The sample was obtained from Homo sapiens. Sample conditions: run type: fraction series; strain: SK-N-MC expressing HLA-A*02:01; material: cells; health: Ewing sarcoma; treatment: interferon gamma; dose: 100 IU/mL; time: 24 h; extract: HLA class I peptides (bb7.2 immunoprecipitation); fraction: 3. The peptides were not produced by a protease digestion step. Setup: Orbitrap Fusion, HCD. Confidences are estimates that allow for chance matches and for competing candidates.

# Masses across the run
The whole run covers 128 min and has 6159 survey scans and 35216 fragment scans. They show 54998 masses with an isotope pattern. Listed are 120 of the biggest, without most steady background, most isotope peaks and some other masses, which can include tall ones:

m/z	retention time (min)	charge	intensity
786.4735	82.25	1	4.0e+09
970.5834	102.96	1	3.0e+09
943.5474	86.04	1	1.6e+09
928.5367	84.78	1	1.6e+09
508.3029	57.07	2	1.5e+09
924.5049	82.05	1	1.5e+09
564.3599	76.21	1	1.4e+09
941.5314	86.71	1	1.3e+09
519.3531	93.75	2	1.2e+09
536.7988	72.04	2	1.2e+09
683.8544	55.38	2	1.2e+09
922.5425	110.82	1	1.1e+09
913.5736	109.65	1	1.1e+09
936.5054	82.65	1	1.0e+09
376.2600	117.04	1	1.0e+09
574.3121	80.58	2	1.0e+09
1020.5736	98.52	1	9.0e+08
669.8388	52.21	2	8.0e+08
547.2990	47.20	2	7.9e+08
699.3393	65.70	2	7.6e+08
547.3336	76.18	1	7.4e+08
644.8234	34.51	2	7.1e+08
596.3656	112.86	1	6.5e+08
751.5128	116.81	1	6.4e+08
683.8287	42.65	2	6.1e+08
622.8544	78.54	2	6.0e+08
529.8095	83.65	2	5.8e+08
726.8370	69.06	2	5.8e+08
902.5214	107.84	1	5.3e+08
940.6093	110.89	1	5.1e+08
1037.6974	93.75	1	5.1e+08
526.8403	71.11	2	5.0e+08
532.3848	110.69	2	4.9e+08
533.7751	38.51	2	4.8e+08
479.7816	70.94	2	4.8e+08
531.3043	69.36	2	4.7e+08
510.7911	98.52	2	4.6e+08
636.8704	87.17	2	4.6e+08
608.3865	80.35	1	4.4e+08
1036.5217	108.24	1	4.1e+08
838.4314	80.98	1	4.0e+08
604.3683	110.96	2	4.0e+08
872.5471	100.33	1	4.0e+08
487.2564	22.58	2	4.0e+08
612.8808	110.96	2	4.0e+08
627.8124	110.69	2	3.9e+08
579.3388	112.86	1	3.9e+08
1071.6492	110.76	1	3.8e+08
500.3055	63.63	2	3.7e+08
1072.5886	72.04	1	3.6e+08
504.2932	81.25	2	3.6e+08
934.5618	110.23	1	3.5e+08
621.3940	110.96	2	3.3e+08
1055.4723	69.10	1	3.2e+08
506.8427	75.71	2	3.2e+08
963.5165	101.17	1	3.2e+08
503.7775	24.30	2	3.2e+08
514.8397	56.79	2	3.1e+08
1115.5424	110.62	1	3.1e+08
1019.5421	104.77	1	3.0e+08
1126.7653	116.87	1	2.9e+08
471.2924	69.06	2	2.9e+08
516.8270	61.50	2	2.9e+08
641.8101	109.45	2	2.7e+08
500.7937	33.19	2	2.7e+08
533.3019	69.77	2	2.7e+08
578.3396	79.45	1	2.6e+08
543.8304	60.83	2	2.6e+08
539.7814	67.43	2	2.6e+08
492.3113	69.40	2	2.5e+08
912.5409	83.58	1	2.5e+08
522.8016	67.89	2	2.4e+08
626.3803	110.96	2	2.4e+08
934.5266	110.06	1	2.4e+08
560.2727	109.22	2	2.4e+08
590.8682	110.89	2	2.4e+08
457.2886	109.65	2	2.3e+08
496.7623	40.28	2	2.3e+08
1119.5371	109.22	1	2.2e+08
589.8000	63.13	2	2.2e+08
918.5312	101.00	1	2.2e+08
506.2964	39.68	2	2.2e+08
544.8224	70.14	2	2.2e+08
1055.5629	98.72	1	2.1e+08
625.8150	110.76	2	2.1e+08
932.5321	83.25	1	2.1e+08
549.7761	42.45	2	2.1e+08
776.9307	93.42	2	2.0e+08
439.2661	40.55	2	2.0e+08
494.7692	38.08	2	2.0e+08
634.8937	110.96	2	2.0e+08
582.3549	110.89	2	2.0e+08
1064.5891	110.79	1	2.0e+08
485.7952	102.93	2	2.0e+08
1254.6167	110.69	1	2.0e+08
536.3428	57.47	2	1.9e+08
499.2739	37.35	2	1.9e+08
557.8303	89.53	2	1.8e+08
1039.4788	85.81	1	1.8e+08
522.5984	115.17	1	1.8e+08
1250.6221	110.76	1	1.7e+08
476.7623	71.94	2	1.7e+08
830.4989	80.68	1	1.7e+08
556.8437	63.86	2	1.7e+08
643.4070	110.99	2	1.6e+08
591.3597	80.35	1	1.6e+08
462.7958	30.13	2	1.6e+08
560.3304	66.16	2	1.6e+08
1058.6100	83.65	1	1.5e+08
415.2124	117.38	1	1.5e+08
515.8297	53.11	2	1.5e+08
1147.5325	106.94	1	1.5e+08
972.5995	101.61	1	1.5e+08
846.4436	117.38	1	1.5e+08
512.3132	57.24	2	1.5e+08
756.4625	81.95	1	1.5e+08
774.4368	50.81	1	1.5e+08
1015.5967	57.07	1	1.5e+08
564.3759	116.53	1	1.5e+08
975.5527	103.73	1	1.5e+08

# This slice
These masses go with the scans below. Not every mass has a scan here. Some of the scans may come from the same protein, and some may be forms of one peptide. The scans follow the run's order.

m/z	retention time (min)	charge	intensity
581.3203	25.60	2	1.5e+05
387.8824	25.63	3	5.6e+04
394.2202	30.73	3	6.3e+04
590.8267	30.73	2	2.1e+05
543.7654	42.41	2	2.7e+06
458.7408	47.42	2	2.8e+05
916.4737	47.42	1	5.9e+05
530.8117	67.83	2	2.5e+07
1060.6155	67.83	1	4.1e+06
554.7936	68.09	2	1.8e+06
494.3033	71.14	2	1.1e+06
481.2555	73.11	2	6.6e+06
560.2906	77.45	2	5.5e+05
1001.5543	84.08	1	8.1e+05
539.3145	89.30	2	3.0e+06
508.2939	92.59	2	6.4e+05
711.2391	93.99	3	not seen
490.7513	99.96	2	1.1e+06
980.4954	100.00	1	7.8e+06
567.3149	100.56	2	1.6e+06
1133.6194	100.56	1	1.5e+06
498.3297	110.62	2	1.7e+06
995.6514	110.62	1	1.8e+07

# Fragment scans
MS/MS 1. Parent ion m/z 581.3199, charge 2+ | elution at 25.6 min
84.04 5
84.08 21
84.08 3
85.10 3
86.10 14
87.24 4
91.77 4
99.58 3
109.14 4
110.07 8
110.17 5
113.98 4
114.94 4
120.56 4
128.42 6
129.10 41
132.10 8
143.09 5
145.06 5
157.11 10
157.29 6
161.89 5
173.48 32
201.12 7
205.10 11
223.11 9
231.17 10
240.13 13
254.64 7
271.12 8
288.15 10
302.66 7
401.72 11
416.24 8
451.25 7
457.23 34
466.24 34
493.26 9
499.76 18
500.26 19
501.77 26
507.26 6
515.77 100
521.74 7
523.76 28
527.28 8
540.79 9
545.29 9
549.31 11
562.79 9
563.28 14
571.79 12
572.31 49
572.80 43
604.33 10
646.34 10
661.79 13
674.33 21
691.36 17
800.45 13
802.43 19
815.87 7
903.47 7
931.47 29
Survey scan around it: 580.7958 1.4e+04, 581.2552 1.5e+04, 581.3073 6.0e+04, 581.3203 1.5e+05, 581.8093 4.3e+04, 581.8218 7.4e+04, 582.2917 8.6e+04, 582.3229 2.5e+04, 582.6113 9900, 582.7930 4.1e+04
Annotation: y1 +L at 132.10 | y2 +V at 231.17 | b2 +RM at 288.15 | b3 +K at 416.24 | b4 +E at 545.29 | b5 +E at 674.33 | b6 +K at 802.43 | b6(2+) at 401.72 | b7 +E at 931.47 | b7(2+) at 466.24 | b8(2+) +V at 515.77 | b2-17 at 271.12 | b4-18 at 527.28 | b7-18(2+) at 457.23 | b8-17(2+) at 507.26 | a5 at 646.34 | a7 at 903.47 | parent-18(2+) at 572.31 | imm(E-18) at 84.04 | imm(K-17) at 84.08 | imm(L/I) at 86.10
Call: RMKEEKEVL - 99%
Source protein: Transformation/transcription domain-associated protein (TRRAP, Q9Y4A5)

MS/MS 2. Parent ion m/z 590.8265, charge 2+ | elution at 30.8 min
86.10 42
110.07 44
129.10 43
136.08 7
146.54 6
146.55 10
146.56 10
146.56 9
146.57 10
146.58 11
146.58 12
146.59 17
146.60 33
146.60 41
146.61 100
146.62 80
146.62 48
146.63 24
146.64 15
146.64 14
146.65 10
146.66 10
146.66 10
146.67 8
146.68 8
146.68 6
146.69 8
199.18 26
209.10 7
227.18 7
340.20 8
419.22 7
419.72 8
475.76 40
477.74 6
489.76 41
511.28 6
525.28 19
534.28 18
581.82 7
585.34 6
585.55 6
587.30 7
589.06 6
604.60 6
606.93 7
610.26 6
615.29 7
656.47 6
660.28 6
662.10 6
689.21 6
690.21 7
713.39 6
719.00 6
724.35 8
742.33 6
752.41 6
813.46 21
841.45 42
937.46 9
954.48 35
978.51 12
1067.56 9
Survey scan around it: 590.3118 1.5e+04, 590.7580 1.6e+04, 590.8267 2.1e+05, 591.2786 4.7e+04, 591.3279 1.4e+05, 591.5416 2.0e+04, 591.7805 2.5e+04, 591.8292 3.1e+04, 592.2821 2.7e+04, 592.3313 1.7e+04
Annotation: y3 +HAL at 340.20 | y6 +RQQ at 752.41 | y8 +SD at 954.48 | y8(2+) at 477.74 | y9 +L at 1067.56 | y9(2+) at 534.28 | b2 +IL at 227.18 | b5 +SDR at 585.34 | b6 +Q at 713.39 | b7 +Q at 841.45 | b8 +H at 978.51 | b8(2+) at 489.76 | b9(2+) +A at 525.28 | a2 at 199.18 | a7 at 813.46 | parent-18(2+) at 581.82 | imm(L/I) at 86.10 | imm(H) at 110.07
Call: ILSDRQQHAL - 99%
Source protein: Transformation/transcription domain-associated protein (TRRAP, Q9Y4A5)

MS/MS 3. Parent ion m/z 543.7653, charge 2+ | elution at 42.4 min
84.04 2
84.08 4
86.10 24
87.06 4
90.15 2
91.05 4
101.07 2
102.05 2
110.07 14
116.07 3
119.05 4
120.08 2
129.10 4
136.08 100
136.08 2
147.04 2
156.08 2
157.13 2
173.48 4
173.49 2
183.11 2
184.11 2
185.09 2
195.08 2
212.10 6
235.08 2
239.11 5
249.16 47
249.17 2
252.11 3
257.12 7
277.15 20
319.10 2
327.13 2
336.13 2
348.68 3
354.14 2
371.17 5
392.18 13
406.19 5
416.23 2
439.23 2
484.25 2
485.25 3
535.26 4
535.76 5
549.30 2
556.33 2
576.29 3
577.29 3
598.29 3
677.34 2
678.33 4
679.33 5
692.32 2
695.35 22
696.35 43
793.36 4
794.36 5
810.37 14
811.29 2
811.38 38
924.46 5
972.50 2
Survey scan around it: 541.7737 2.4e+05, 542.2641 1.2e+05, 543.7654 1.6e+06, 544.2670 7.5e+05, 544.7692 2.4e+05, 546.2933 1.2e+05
Annotation: y2 +HT at 257.12 | y3 +N at 371.17 | y4 +L at 484.25 | y5 +N at 598.29 | y6 +P at 695.35 | y7 +D at 810.37 | b2 +YL at 277.15 | b3 +D at 392.18 | y1-18 at 102.05 | y2-18 at 239.11 | y3-17 at 354.14 | y6-18 at 677.34 | y6-17 at 678.33 | a2 at 249.16 | internal PN-28 at 184.11 | internal PN at 212.10 | internal NH at 252.11 | internal DPN at 327.13 | internal PNLN at 439.23 | internal PNLNH at 576.29 | imm(L/I) at 86.10 | imm(N) at 87.06 | imm(H) at 110.07 | imm(Y) at 136.08
Call: YLDPNLNHT - 99%
Source protein: Focal adhesion kinase 1 (PTK2, Q05397)

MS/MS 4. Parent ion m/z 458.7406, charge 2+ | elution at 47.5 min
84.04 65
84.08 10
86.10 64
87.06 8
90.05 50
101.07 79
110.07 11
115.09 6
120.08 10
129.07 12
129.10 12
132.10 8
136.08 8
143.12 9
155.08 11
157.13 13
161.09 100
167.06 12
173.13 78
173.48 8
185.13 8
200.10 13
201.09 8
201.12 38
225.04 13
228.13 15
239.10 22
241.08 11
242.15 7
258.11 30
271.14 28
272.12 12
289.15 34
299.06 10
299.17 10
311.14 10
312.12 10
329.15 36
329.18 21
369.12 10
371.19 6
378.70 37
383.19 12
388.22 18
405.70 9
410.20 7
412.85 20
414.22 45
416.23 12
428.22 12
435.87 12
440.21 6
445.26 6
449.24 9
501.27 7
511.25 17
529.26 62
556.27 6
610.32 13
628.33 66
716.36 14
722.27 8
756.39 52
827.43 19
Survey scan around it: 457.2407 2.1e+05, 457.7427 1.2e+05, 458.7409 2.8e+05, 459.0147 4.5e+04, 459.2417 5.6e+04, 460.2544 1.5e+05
Annotation: y1 +A at 90.05 | y2 +A at 161.09 | y3 +Q at 289.15 | y4 +V at 388.22 | y7 +QEA at 716.36 | b2 +SL at 201.12 | b3 +Q at 329.18 | b5 +EA at 529.26 | b6 +V at 628.33 | b7 +Q at 756.39 | b8 +A at 827.43 | y3-18 at 271.14 | y3-17 at 272.12 | y4-17 at 371.19 | b4-18 at 440.21 | b5-18 at 511.25 | b6-18 at 610.32 | a2 at 173.13 | a5 at 501.27 | internal QA at 200.10 | internal EA at 201.09 | internal VQ at 228.13 | internal LQ at 242.15 | internal QE at 258.11 | internal AVQ at 299.17 | internal QEA-18 at 311.14 | internal QEA at 329.15 | internal QEAV at 428.22 | imm(E-18) at 84.04 | imm(L/I) at 86.10 | imm(Q) at 101.07
Call: SLQEAVQAA - 99%
Source protein: Nicotinate-nucleotide pyrophosphorylase [carboxylating] (QPRT, Q15274)

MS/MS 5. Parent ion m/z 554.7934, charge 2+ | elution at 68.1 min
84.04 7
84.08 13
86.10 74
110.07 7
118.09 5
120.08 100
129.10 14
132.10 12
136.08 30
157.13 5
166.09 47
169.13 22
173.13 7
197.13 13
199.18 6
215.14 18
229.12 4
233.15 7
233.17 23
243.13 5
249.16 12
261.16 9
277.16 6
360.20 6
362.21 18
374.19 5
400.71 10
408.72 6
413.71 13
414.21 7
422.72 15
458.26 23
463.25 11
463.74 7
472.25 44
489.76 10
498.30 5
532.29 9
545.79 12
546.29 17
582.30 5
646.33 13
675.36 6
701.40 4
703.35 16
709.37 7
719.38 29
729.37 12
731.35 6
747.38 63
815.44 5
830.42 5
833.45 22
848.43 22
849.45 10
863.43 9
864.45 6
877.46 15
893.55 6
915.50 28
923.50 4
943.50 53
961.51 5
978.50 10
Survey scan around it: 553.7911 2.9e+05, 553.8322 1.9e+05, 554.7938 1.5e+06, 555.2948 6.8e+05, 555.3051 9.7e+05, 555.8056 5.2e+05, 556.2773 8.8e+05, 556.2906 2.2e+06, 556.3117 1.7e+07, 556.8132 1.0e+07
Annotation: y1 +F at 166.09 | y3 +PV at 362.21 | y7 at 848.43 | y8 +L at 961.51 | b2 +FL at 261.16 | b4 +DR at 532.29 | b5 +N at 646.33 | b6 +T at 747.38 | b6(2+) at 374.19 | b7(2+) +P at 422.72 | b8 +V at 943.50 | b8(2+) at 472.25 | y7-18 at 830.42 | b6-18 at 729.37 | b7-18(2+) at 413.71 | b7-17(2+) at 414.21 | b8-17(2+) at 463.74 | a2 at 233.17 | a6 at 719.38 | a8 at 915.50 | parent-18(2+) at 545.79 | internal PV-28 at 169.13 | internal PV at 197.13 | internal LD at 229.12 | imm(L/I) at 86.10 | imm(F) at 120.08
Call: FLDRNTPVF - 99%
Source protein: Glutamine--fructose-6-phosphate aminotransferase [isomerizing] 1 (GFPT1, Q06210) (or a close relative)
Probably mixed in: YLFREPATI, charge 2, m/z 555.30; its peaks: y1 at 132.10 | y2 at 233.15 | b2 at 277.16 | b5 at 709.37 | y7 at 833.45 | b7 at 877.46 | b8 at 978.50

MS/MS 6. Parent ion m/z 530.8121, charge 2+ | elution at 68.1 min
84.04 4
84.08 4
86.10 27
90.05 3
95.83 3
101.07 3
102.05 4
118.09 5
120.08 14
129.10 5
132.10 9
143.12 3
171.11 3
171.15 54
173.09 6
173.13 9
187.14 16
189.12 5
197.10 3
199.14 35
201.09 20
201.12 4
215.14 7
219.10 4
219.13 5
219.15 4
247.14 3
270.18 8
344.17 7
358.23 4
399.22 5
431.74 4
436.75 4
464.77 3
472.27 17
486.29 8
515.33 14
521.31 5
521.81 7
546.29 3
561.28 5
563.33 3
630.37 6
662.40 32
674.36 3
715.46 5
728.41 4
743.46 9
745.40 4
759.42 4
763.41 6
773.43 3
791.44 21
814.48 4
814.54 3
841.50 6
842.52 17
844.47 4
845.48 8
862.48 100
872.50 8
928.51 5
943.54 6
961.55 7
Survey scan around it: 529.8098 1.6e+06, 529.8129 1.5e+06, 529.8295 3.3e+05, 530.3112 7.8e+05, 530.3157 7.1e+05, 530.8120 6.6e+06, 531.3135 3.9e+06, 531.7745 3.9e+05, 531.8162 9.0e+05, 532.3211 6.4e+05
Annotation: y1 +V at 118.09 | y2 +A at 189.12 | y5 +GRI at 515.33 | y6 +F at 662.40 | y7 +E at 791.44 | y8 +A at 862.48 | y8(2+) at 431.74 | y9 +V at 961.55 | b2 +VV at 199.14 | b3 +A at 270.18 | b4 +E at 399.22 | b5 +F at 546.29 | b7 +GR at 759.42 | b8 +I at 872.50 | b8(2+) at 436.75 | b9 +A at 943.54 | b9(2+) at 472.27 | y2-18 at 171.11 | y7-18 at 773.43 | y8-18 at 844.47 | a2 at 171.15 | parent-18(2+) at 521.81 | internal AE-28 at 173.09 | internal AE at 201.09 | imm(E-18) at 84.04 | imm(L/I) at 86.10 | imm(E) at 102.05 | imm(F) at 120.08
Call: VVAEFGRIAV - 99%
Source protein: COMM domain-containing protein 2 (COMMD2, Q86X83)
Probably mixed in: FVIRNIVEA, charge 2, m/z 530.81; its peaks: y1 at 90.05 | y2 at 219.10 | b2 at 247.14 | b5 at 630.37 | b6 at 743.46 | y7 at 814.48 | b7 at 842.52

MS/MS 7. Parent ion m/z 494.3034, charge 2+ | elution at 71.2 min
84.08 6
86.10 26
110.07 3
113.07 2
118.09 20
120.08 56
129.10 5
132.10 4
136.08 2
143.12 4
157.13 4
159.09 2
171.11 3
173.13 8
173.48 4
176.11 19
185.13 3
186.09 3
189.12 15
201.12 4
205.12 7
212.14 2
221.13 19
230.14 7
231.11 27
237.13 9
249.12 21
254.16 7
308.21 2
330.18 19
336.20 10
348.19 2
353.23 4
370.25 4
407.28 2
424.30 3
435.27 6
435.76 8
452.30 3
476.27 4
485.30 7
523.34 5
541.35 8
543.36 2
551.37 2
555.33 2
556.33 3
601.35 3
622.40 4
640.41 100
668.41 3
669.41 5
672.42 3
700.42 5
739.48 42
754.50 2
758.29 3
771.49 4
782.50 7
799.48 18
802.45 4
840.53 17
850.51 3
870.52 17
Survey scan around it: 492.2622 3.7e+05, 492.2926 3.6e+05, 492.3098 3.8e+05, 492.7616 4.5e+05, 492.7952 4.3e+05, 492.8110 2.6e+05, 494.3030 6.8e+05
Annotation: y1 +V at 118.09 | y2 +A at 189.12 | y5 +RVV at 543.36 | y6 +P at 640.41 | y7 +V at 739.48 | y7(2+) at 370.25 | y8 +T at 840.53 | b2 +FT at 249.12 | b3 +V at 348.19 | b5 +PR at 601.35 | b6 +V at 700.42 | b7 +V at 799.48 | b8 +A at 870.52 | b8(2+) at 435.76 | y2-18 at 171.11 | b2-18 at 231.11 | b3-18 at 330.18 | a2 at 221.13 | a6 at 672.42 | a7 at 771.49 | parent-18(2+) at 485.30 | internal TV-28 at 173.13 | internal TV at 201.12 | internal PR at 254.16 | internal VPR at 353.23 | internal VPRV at 452.30 | internal PRVVA at 523.34 | imm(F) at 120.08
Call: FTVPRVVAV - 99%
Source protein: Transformation/transcription domain-associated protein (TRRAP, Q9Y4A5)

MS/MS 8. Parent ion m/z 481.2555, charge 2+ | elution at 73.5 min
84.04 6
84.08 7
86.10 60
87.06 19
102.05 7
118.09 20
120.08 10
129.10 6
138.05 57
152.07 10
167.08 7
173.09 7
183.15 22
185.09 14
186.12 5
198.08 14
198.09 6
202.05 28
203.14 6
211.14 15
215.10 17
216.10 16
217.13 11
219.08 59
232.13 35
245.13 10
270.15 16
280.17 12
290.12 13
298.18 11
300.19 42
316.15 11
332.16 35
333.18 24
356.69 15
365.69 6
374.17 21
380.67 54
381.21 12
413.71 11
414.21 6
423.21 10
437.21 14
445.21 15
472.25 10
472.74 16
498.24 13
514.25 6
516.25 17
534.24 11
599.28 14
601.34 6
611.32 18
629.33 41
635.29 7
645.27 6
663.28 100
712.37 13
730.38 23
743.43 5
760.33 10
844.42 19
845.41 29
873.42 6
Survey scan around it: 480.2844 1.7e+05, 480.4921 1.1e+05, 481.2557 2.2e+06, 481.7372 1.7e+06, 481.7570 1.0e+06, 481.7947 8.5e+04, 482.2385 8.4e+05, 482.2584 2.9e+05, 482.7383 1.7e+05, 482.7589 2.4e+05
Annotation: y1 +V at 118.09 | y2 +N at 232.13 | y3 +T at 333.18 | y7 at 743.43 | b2 +AM(ox) at 219.08 | b3 +L at 332.16 | b5 +PS at 516.25 | b6 +I at 629.33 | b7 +T at 730.38 | b8 +N at 844.42 | y2-17 at 215.10 | y3-17 at 316.15 | b5-18 at 498.24 | b6-18 at 611.32 | b7-18 at 712.37 | a6 at 601.34 | parent-18(2+) at 472.25 | parent-17(2+) at 472.74 | internal LPS-18 at 280.17 | internal LPS at 298.18 | internal M(ox)LPS at 445.21 | imm(L/I) at 86.10 | imm(N) at 87.06
Call: AM(ox)LPSITNV - 99%
Source protein: Transformation/transcription domain-associated protein (TRRAP, Q9Y4A5)

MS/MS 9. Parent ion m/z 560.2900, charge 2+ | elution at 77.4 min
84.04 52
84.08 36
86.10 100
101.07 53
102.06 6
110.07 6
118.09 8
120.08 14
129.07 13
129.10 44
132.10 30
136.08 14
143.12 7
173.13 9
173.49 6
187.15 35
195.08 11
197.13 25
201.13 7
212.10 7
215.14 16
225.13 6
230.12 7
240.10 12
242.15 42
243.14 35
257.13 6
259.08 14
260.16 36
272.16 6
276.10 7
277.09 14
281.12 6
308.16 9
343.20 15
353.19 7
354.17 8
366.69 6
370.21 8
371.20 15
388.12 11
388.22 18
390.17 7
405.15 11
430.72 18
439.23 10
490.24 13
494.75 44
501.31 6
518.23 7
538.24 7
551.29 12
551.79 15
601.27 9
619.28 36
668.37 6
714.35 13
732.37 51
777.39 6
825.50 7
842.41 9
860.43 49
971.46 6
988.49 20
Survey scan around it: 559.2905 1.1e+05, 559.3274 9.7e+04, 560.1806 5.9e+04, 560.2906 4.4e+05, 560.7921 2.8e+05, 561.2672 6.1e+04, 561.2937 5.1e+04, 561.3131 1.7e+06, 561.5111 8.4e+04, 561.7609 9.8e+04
Annotation: y1 +I at 132.10 | y2 +Q at 260.16 | y3 +Q at 388.22 | y4 +L at 501.31 | y6 +M(ox)E at 777.39 | b2 +TL at 215.14 | b3 +Q at 343.20 | b4 +M(ox) at 490.24 | b5 +E at 619.28 | b6 +L at 732.37 | b7 +Q at 860.43 | b8 +Q at 988.49 | y2-18 at 242.15 | y2-17 at 243.14 | y3-18 at 370.21 | y3-17 at 371.20 | b2-18 at 197.13 | b5-18 at 601.27 | b6-64 at 668.37 | b6-18 at 714.35 | b7-18 at 842.41 | b8-17 at 971.46 | a2 at 187.15 | parent-18(2+) at 551.29 | parent-17(2+) at 551.79 | internal QQ at 257.13 | internal M(ox)E-18 at 259.08 | internal QM(ox) at 276.10 | internal M(ox)E at 277.09 | internal M(ox)EL at 390.17 | internal QM(ox)E at 405.15 | internal LQM(ox)E at 518.23 | imm(E-18) at 84.04 | imm(L/I) at 86.10 | imm(Q) at 101.07 | imm(E) at 102.06
Call: TLQM(ox)ELQQI - 99%
Source protein: Glutamine--fructose-6-phosphate aminotransferase [isomerizing] 1 (GFPT1, Q06210) (or a close relative)

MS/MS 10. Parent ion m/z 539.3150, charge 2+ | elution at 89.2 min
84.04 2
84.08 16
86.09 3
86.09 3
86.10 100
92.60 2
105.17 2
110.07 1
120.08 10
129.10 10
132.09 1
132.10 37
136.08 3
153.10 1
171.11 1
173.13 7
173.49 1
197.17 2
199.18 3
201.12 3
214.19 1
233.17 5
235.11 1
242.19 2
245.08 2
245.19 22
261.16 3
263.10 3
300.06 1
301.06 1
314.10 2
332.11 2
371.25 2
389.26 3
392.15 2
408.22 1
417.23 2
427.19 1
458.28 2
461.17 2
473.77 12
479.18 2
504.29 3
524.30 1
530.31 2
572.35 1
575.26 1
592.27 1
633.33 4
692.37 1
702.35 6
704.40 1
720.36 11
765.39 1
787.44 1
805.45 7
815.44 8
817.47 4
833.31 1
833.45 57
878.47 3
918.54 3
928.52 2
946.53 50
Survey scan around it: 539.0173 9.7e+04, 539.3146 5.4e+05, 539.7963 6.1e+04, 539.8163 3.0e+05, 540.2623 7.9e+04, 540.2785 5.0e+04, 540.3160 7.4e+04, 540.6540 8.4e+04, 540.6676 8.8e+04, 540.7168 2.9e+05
Annotation: y1 +I at 132.10 | y2 +L at 245.19 | b2 +KL at 242.19 | b3 +F at 389.26 | b4 +D at 504.29 | b5 +E at 633.33 | b6 +S at 720.36 | b7 +I at 833.45 | b7(2+) at 417.23 | b8 +L at 946.53 | b8(2+) at 473.77 | b3-18 at 371.25 | b6-18 at 702.35 | b7-18 at 815.44 | b7-18(2+) at 408.22 | b8-18 at 928.52 | a2 at 214.19 | a6 at 692.37 | a7 at 805.45 | a8 at 918.54 | parent-18(2+) at 530.31 | internal SI-28 at 173.13 | internal SI at 201.12 | internal LF-28 at 233.17 | internal FD-28 at 235.11 | internal DE at 245.08 | internal LF at 261.16 | internal FD at 263.10 | internal DES-18 at 314.10 | internal DES at 332.11 | internal FDE at 392.15 | internal FDES at 479.18 | imm(E-18) at 84.04 | imm(K-17) at 84.08 | imm(L/I) at 86.10 | imm(F) at 120.08
Call: KLFDESILI - 99%
Source protein: Transformation/transcription domain-associated protein (TRRAP, Q9Y4A5)

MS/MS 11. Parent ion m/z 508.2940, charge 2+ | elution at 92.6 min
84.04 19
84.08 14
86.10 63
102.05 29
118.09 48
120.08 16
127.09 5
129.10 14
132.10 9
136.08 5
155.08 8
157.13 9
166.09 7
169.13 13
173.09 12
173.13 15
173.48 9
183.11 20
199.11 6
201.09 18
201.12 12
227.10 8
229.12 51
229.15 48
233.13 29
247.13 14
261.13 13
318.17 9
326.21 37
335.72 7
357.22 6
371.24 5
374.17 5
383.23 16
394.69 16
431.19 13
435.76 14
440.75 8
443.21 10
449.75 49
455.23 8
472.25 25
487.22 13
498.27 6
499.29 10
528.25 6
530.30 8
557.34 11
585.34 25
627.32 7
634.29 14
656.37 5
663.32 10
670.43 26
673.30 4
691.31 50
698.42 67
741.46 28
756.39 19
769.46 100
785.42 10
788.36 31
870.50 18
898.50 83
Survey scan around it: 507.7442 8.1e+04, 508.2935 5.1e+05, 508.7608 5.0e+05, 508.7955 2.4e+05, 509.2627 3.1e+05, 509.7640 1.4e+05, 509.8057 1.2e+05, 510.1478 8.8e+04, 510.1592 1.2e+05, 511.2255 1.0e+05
Annotation: y1 +V at 118.09 | y2 +E at 247.13 | y3 +A at 318.17 | b2 +SL at 201.12 | b3 +R at 357.22 | b4 +D at 472.25 | b5 +L at 585.34 | b6 +L at 698.42 | b7 +A at 769.46 | b8 +E at 898.50 | b8(2+) at 449.75 | y2-18 at 229.12 | b2-18 at 183.11 | b4-17 at 455.23 | b8-18(2+) at 440.75 | a2 at 173.13 | a5 at 557.34 | a6 at 670.43 | a7 at 741.46 | a8 at 870.50 | parent-18(2+) at 499.29 | internal AE-28 at 173.09 | internal AE at 201.09 | imm(E-18) at 84.04 | imm(L/I) at 86.10 | imm(E) at 102.05
Call: SLRDLLAEV - 99%
Source protein: Kinesin-like protein KIF26A (KIF26A, Q9ULI4)

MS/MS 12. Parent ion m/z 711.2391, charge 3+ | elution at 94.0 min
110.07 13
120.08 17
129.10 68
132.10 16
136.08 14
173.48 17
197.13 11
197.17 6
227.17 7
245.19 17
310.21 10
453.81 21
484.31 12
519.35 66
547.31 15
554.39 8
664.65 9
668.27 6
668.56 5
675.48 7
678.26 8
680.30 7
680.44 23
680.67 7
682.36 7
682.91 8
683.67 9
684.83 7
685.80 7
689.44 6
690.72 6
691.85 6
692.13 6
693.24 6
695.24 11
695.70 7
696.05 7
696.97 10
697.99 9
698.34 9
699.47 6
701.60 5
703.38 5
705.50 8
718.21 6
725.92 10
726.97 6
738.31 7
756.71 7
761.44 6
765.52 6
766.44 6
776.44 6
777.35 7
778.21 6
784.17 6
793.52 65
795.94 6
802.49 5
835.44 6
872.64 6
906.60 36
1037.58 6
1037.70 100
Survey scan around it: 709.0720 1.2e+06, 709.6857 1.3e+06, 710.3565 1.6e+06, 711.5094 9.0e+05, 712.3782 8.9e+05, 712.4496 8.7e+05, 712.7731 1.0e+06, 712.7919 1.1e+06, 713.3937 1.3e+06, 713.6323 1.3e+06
Annotation: no ion series assigned
Call: none found

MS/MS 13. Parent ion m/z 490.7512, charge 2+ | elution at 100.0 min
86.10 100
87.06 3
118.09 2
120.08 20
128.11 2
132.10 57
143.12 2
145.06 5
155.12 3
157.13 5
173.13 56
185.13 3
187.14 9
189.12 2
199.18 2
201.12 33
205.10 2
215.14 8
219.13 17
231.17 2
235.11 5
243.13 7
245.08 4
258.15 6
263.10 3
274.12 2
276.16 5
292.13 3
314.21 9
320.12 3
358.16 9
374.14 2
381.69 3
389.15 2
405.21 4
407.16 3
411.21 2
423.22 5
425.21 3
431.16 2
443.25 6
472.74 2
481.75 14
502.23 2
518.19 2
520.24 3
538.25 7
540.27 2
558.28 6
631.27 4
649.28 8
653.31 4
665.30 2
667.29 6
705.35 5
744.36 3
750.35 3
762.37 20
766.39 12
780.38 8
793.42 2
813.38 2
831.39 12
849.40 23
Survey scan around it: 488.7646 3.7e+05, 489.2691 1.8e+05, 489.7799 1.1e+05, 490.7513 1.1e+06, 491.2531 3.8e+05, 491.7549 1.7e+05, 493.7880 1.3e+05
Annotation: y1 +L at 132.10 | y2 +S at 219.13 | y3 +G at 276.16 | y4 +F at 423.22 | y5 +D at 538.25 | y6 +E at 667.29 | y7 +I at 780.38 | b2 +SL at 201.12 | b3 +I at 314.21 | b4 +E at 443.25 | b5 +D at 558.28 | b6 +F at 705.35 | b7 +G at 762.37 | b8 +S at 849.40 | y3-18 at 258.15 | y4-18 at 405.21 | y5-18 at 520.24 | y6-18 at 649.28 | b5-18 at 540.27 | b7-18 at 744.36 | b8-18 at 831.39 | a2 at 173.13 | parent-18(2+) at 481.75 | internal GS at 145.06 | internal FG at 205.10 | internal IE-28 at 215.14 | internal DF-28 at 235.11 | internal IE at 243.13 | internal ED at 245.08 | internal DF at 263.10 | internal FGS-18 at 274.12 | internal FGS at 292.13 | internal DFG at 320.12 | internal IED at 358.16 | internal DFGS at 407.16 | imm(L/I) at 86.10 | imm(F) at 120.08
Call: SLIEDFGSL - 99%
Source protein: Peroxisome proliferator-activated receptor gamma coactivator-related protein 1 (PPRC1, Q5VV67)

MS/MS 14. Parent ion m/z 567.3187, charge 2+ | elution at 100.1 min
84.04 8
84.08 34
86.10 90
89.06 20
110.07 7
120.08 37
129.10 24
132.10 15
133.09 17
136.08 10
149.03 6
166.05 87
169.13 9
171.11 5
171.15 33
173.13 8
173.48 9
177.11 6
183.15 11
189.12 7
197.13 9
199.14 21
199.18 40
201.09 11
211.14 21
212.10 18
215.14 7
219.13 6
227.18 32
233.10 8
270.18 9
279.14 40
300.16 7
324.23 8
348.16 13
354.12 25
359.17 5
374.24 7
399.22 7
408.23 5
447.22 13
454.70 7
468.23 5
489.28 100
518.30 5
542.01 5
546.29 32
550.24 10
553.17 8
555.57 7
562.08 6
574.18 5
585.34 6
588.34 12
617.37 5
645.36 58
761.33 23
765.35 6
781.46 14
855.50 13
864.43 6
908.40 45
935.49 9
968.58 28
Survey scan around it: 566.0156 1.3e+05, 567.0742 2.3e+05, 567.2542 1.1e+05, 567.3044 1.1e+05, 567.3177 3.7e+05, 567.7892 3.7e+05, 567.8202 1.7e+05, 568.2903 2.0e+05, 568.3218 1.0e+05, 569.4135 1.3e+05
Annotation: y1 +M(ox) at 166.05 | y2 +I at 279.14 | y4 +PL at 489.28 | y5 +V at 588.34 | y8 +AEF at 935.49 | b2 +VV at 199.14 | b3 +A at 270.18 | b4 +E at 399.22 | b5 +F at 546.29 | b6 +V at 645.36 | b8 +PL at 855.50 | b9 +I at 968.58 | y2-64 at 215.14 | a2 at 171.15 | a5 at 518.30 | a6 at 617.37 | internal VP-28 at 169.13 | internal VA at 171.11 | internal PL-28 at 183.15 | internal VP at 197.13 | internal LI-28 at 199.18 | internal AE at 201.09 | internal PL at 211.14 | internal LI at 227.18 | internal VAE at 300.16 | internal PLI at 324.23 | internal AEF at 348.16 | internal VAEF at 447.22 | imm(E-18) at 84.04 | imm(L/I) at 86.10 | imm(F) at 120.08
Call: VVAEFVPLIM(ox) - 99%
Source protein: Transformation/transcription domain-associated protein (TRRAP, Q9Y4A5)

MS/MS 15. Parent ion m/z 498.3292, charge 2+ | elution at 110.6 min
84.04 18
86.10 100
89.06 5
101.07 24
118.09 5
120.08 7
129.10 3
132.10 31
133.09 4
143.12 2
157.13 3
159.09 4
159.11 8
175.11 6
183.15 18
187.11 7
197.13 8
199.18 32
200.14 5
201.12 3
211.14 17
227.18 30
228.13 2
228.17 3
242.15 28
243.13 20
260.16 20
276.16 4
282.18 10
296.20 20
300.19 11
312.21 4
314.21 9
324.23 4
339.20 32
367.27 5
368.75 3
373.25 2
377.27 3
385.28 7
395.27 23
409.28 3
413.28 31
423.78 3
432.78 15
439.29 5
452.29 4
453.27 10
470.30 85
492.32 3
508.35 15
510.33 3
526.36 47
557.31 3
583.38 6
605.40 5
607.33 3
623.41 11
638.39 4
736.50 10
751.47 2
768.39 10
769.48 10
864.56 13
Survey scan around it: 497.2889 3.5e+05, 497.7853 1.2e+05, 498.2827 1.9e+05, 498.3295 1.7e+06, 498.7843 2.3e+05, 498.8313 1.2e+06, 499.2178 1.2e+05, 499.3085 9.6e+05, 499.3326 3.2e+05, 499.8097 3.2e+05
Annotation: y1 +L at 132.10 | y2 +Q at 260.16 | y3 +L at 373.25 | y4 +P at 470.30 | y5 +I at 583.38 | y7 +SV at 769.48 | b2 +IL at 227.18 | b3 +S at 314.21 | b4 +V at 413.28 | b5 +I at 526.36 | b6 +P at 623.41 | b7 +L at 736.50 | b8 +Q at 864.56 | y2-18 at 242.15 | y2-17 at 243.13 | y4-18 at 452.29 | y4-17 at 453.27 | y7-18 at 751.47 | b3-18 at 296.20 | b4-18 at 395.27 | b5-18 at 508.35 | b6-18 at 605.40 | a2 at 199.18 | a4 at 385.28 | internal SV-28 at 159.11 | internal IP-28 at 183.15 | internal SV at 187.11 | internal LS at 201.12 | internal IP at 211.14 | internal LSV-18 at 282.18 | internal LSV at 300.19 | internal IPL at 324.23 | internal PLQ at 339.20 | imm(Q-17) at 84.04 | imm(L/I) at 86.10 | imm(Q) at 101.07
Call: ILSVIPLQL - 99%
Source protein: Glutamine--fructose-6-phosphate aminotransferase [isomerizing] 1 (GFPT1, Q06210) (or a close relative)

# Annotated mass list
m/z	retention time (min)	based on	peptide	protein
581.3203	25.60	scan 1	RMKEEKEVL	TRRAP
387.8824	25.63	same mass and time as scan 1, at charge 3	RMKEEKEVL	TRRAP
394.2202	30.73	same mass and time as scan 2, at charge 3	ILSDRQQHAL	TRRAP
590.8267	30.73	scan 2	ILSDRQQHAL	TRRAP
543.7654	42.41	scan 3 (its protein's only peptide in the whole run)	YLDPNLNHT	PTK2 (rests on one peptide)
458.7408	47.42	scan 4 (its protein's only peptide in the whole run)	SLQEAVQAA	QPRT (rests on one peptide)
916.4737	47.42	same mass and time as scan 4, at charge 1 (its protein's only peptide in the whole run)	SLQEAVQAA	QPRT (rests on one peptide)
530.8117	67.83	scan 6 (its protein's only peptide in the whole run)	VVAEFGRIAV	COMMD2 (rests on one peptide)
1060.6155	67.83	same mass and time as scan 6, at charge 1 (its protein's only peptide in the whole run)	VVAEFGRIAV	COMMD2 (rests on one peptide)
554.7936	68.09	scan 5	FLDRNTPVF	GFPT1 (or a close relative)
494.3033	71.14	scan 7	FTVPRVVAV	TRRAP
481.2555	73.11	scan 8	AM(ox)LPSITNV	TRRAP
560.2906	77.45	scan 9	TLQM(ox)ELQQI	GFPT1 (or a close relative)
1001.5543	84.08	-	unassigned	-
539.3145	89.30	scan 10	KLFDESILI	TRRAP
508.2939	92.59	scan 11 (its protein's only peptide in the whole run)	SLRDLLAEV	KIF26A (rests on one peptide)
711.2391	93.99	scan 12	unassigned	-
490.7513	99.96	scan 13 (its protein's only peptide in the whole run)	SLIEDFGSL	PPRC1 (rests on one peptide)
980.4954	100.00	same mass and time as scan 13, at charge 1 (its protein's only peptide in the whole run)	SLIEDFGSL	PPRC1 (rests on one peptide)
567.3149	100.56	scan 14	VVAEFVPLIM(ox)	TRRAP
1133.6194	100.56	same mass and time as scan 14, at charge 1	VVAEFVPLIM(ox)	TRRAP
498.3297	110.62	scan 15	ILSVIPLQL	GFPT1 (or a close relative)
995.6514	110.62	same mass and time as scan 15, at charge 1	ILSVIPLQL	GFPT1 (or a close relative)

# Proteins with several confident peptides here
- Scans 1, 2, 7, 8, 10 and 14: 6 peptides of Transformation/transcription domain-associated protein (TRRAP, Q9Y4A5). These scans cover residues 246-255, 353-361, 624-632, 2516-2524, 2639-2648 and 3569-3577 of its 3859 residues.
- Scans 5, 9 and 15: 3 peptides of Glutamine--fructose-6-phosphate aminotransferase [isomerizing] 1 (GFPT1, Q06210). These scans cover residues 326-334, 422-430 and 665-673 of its 699 residues. Each could also come from a close relative.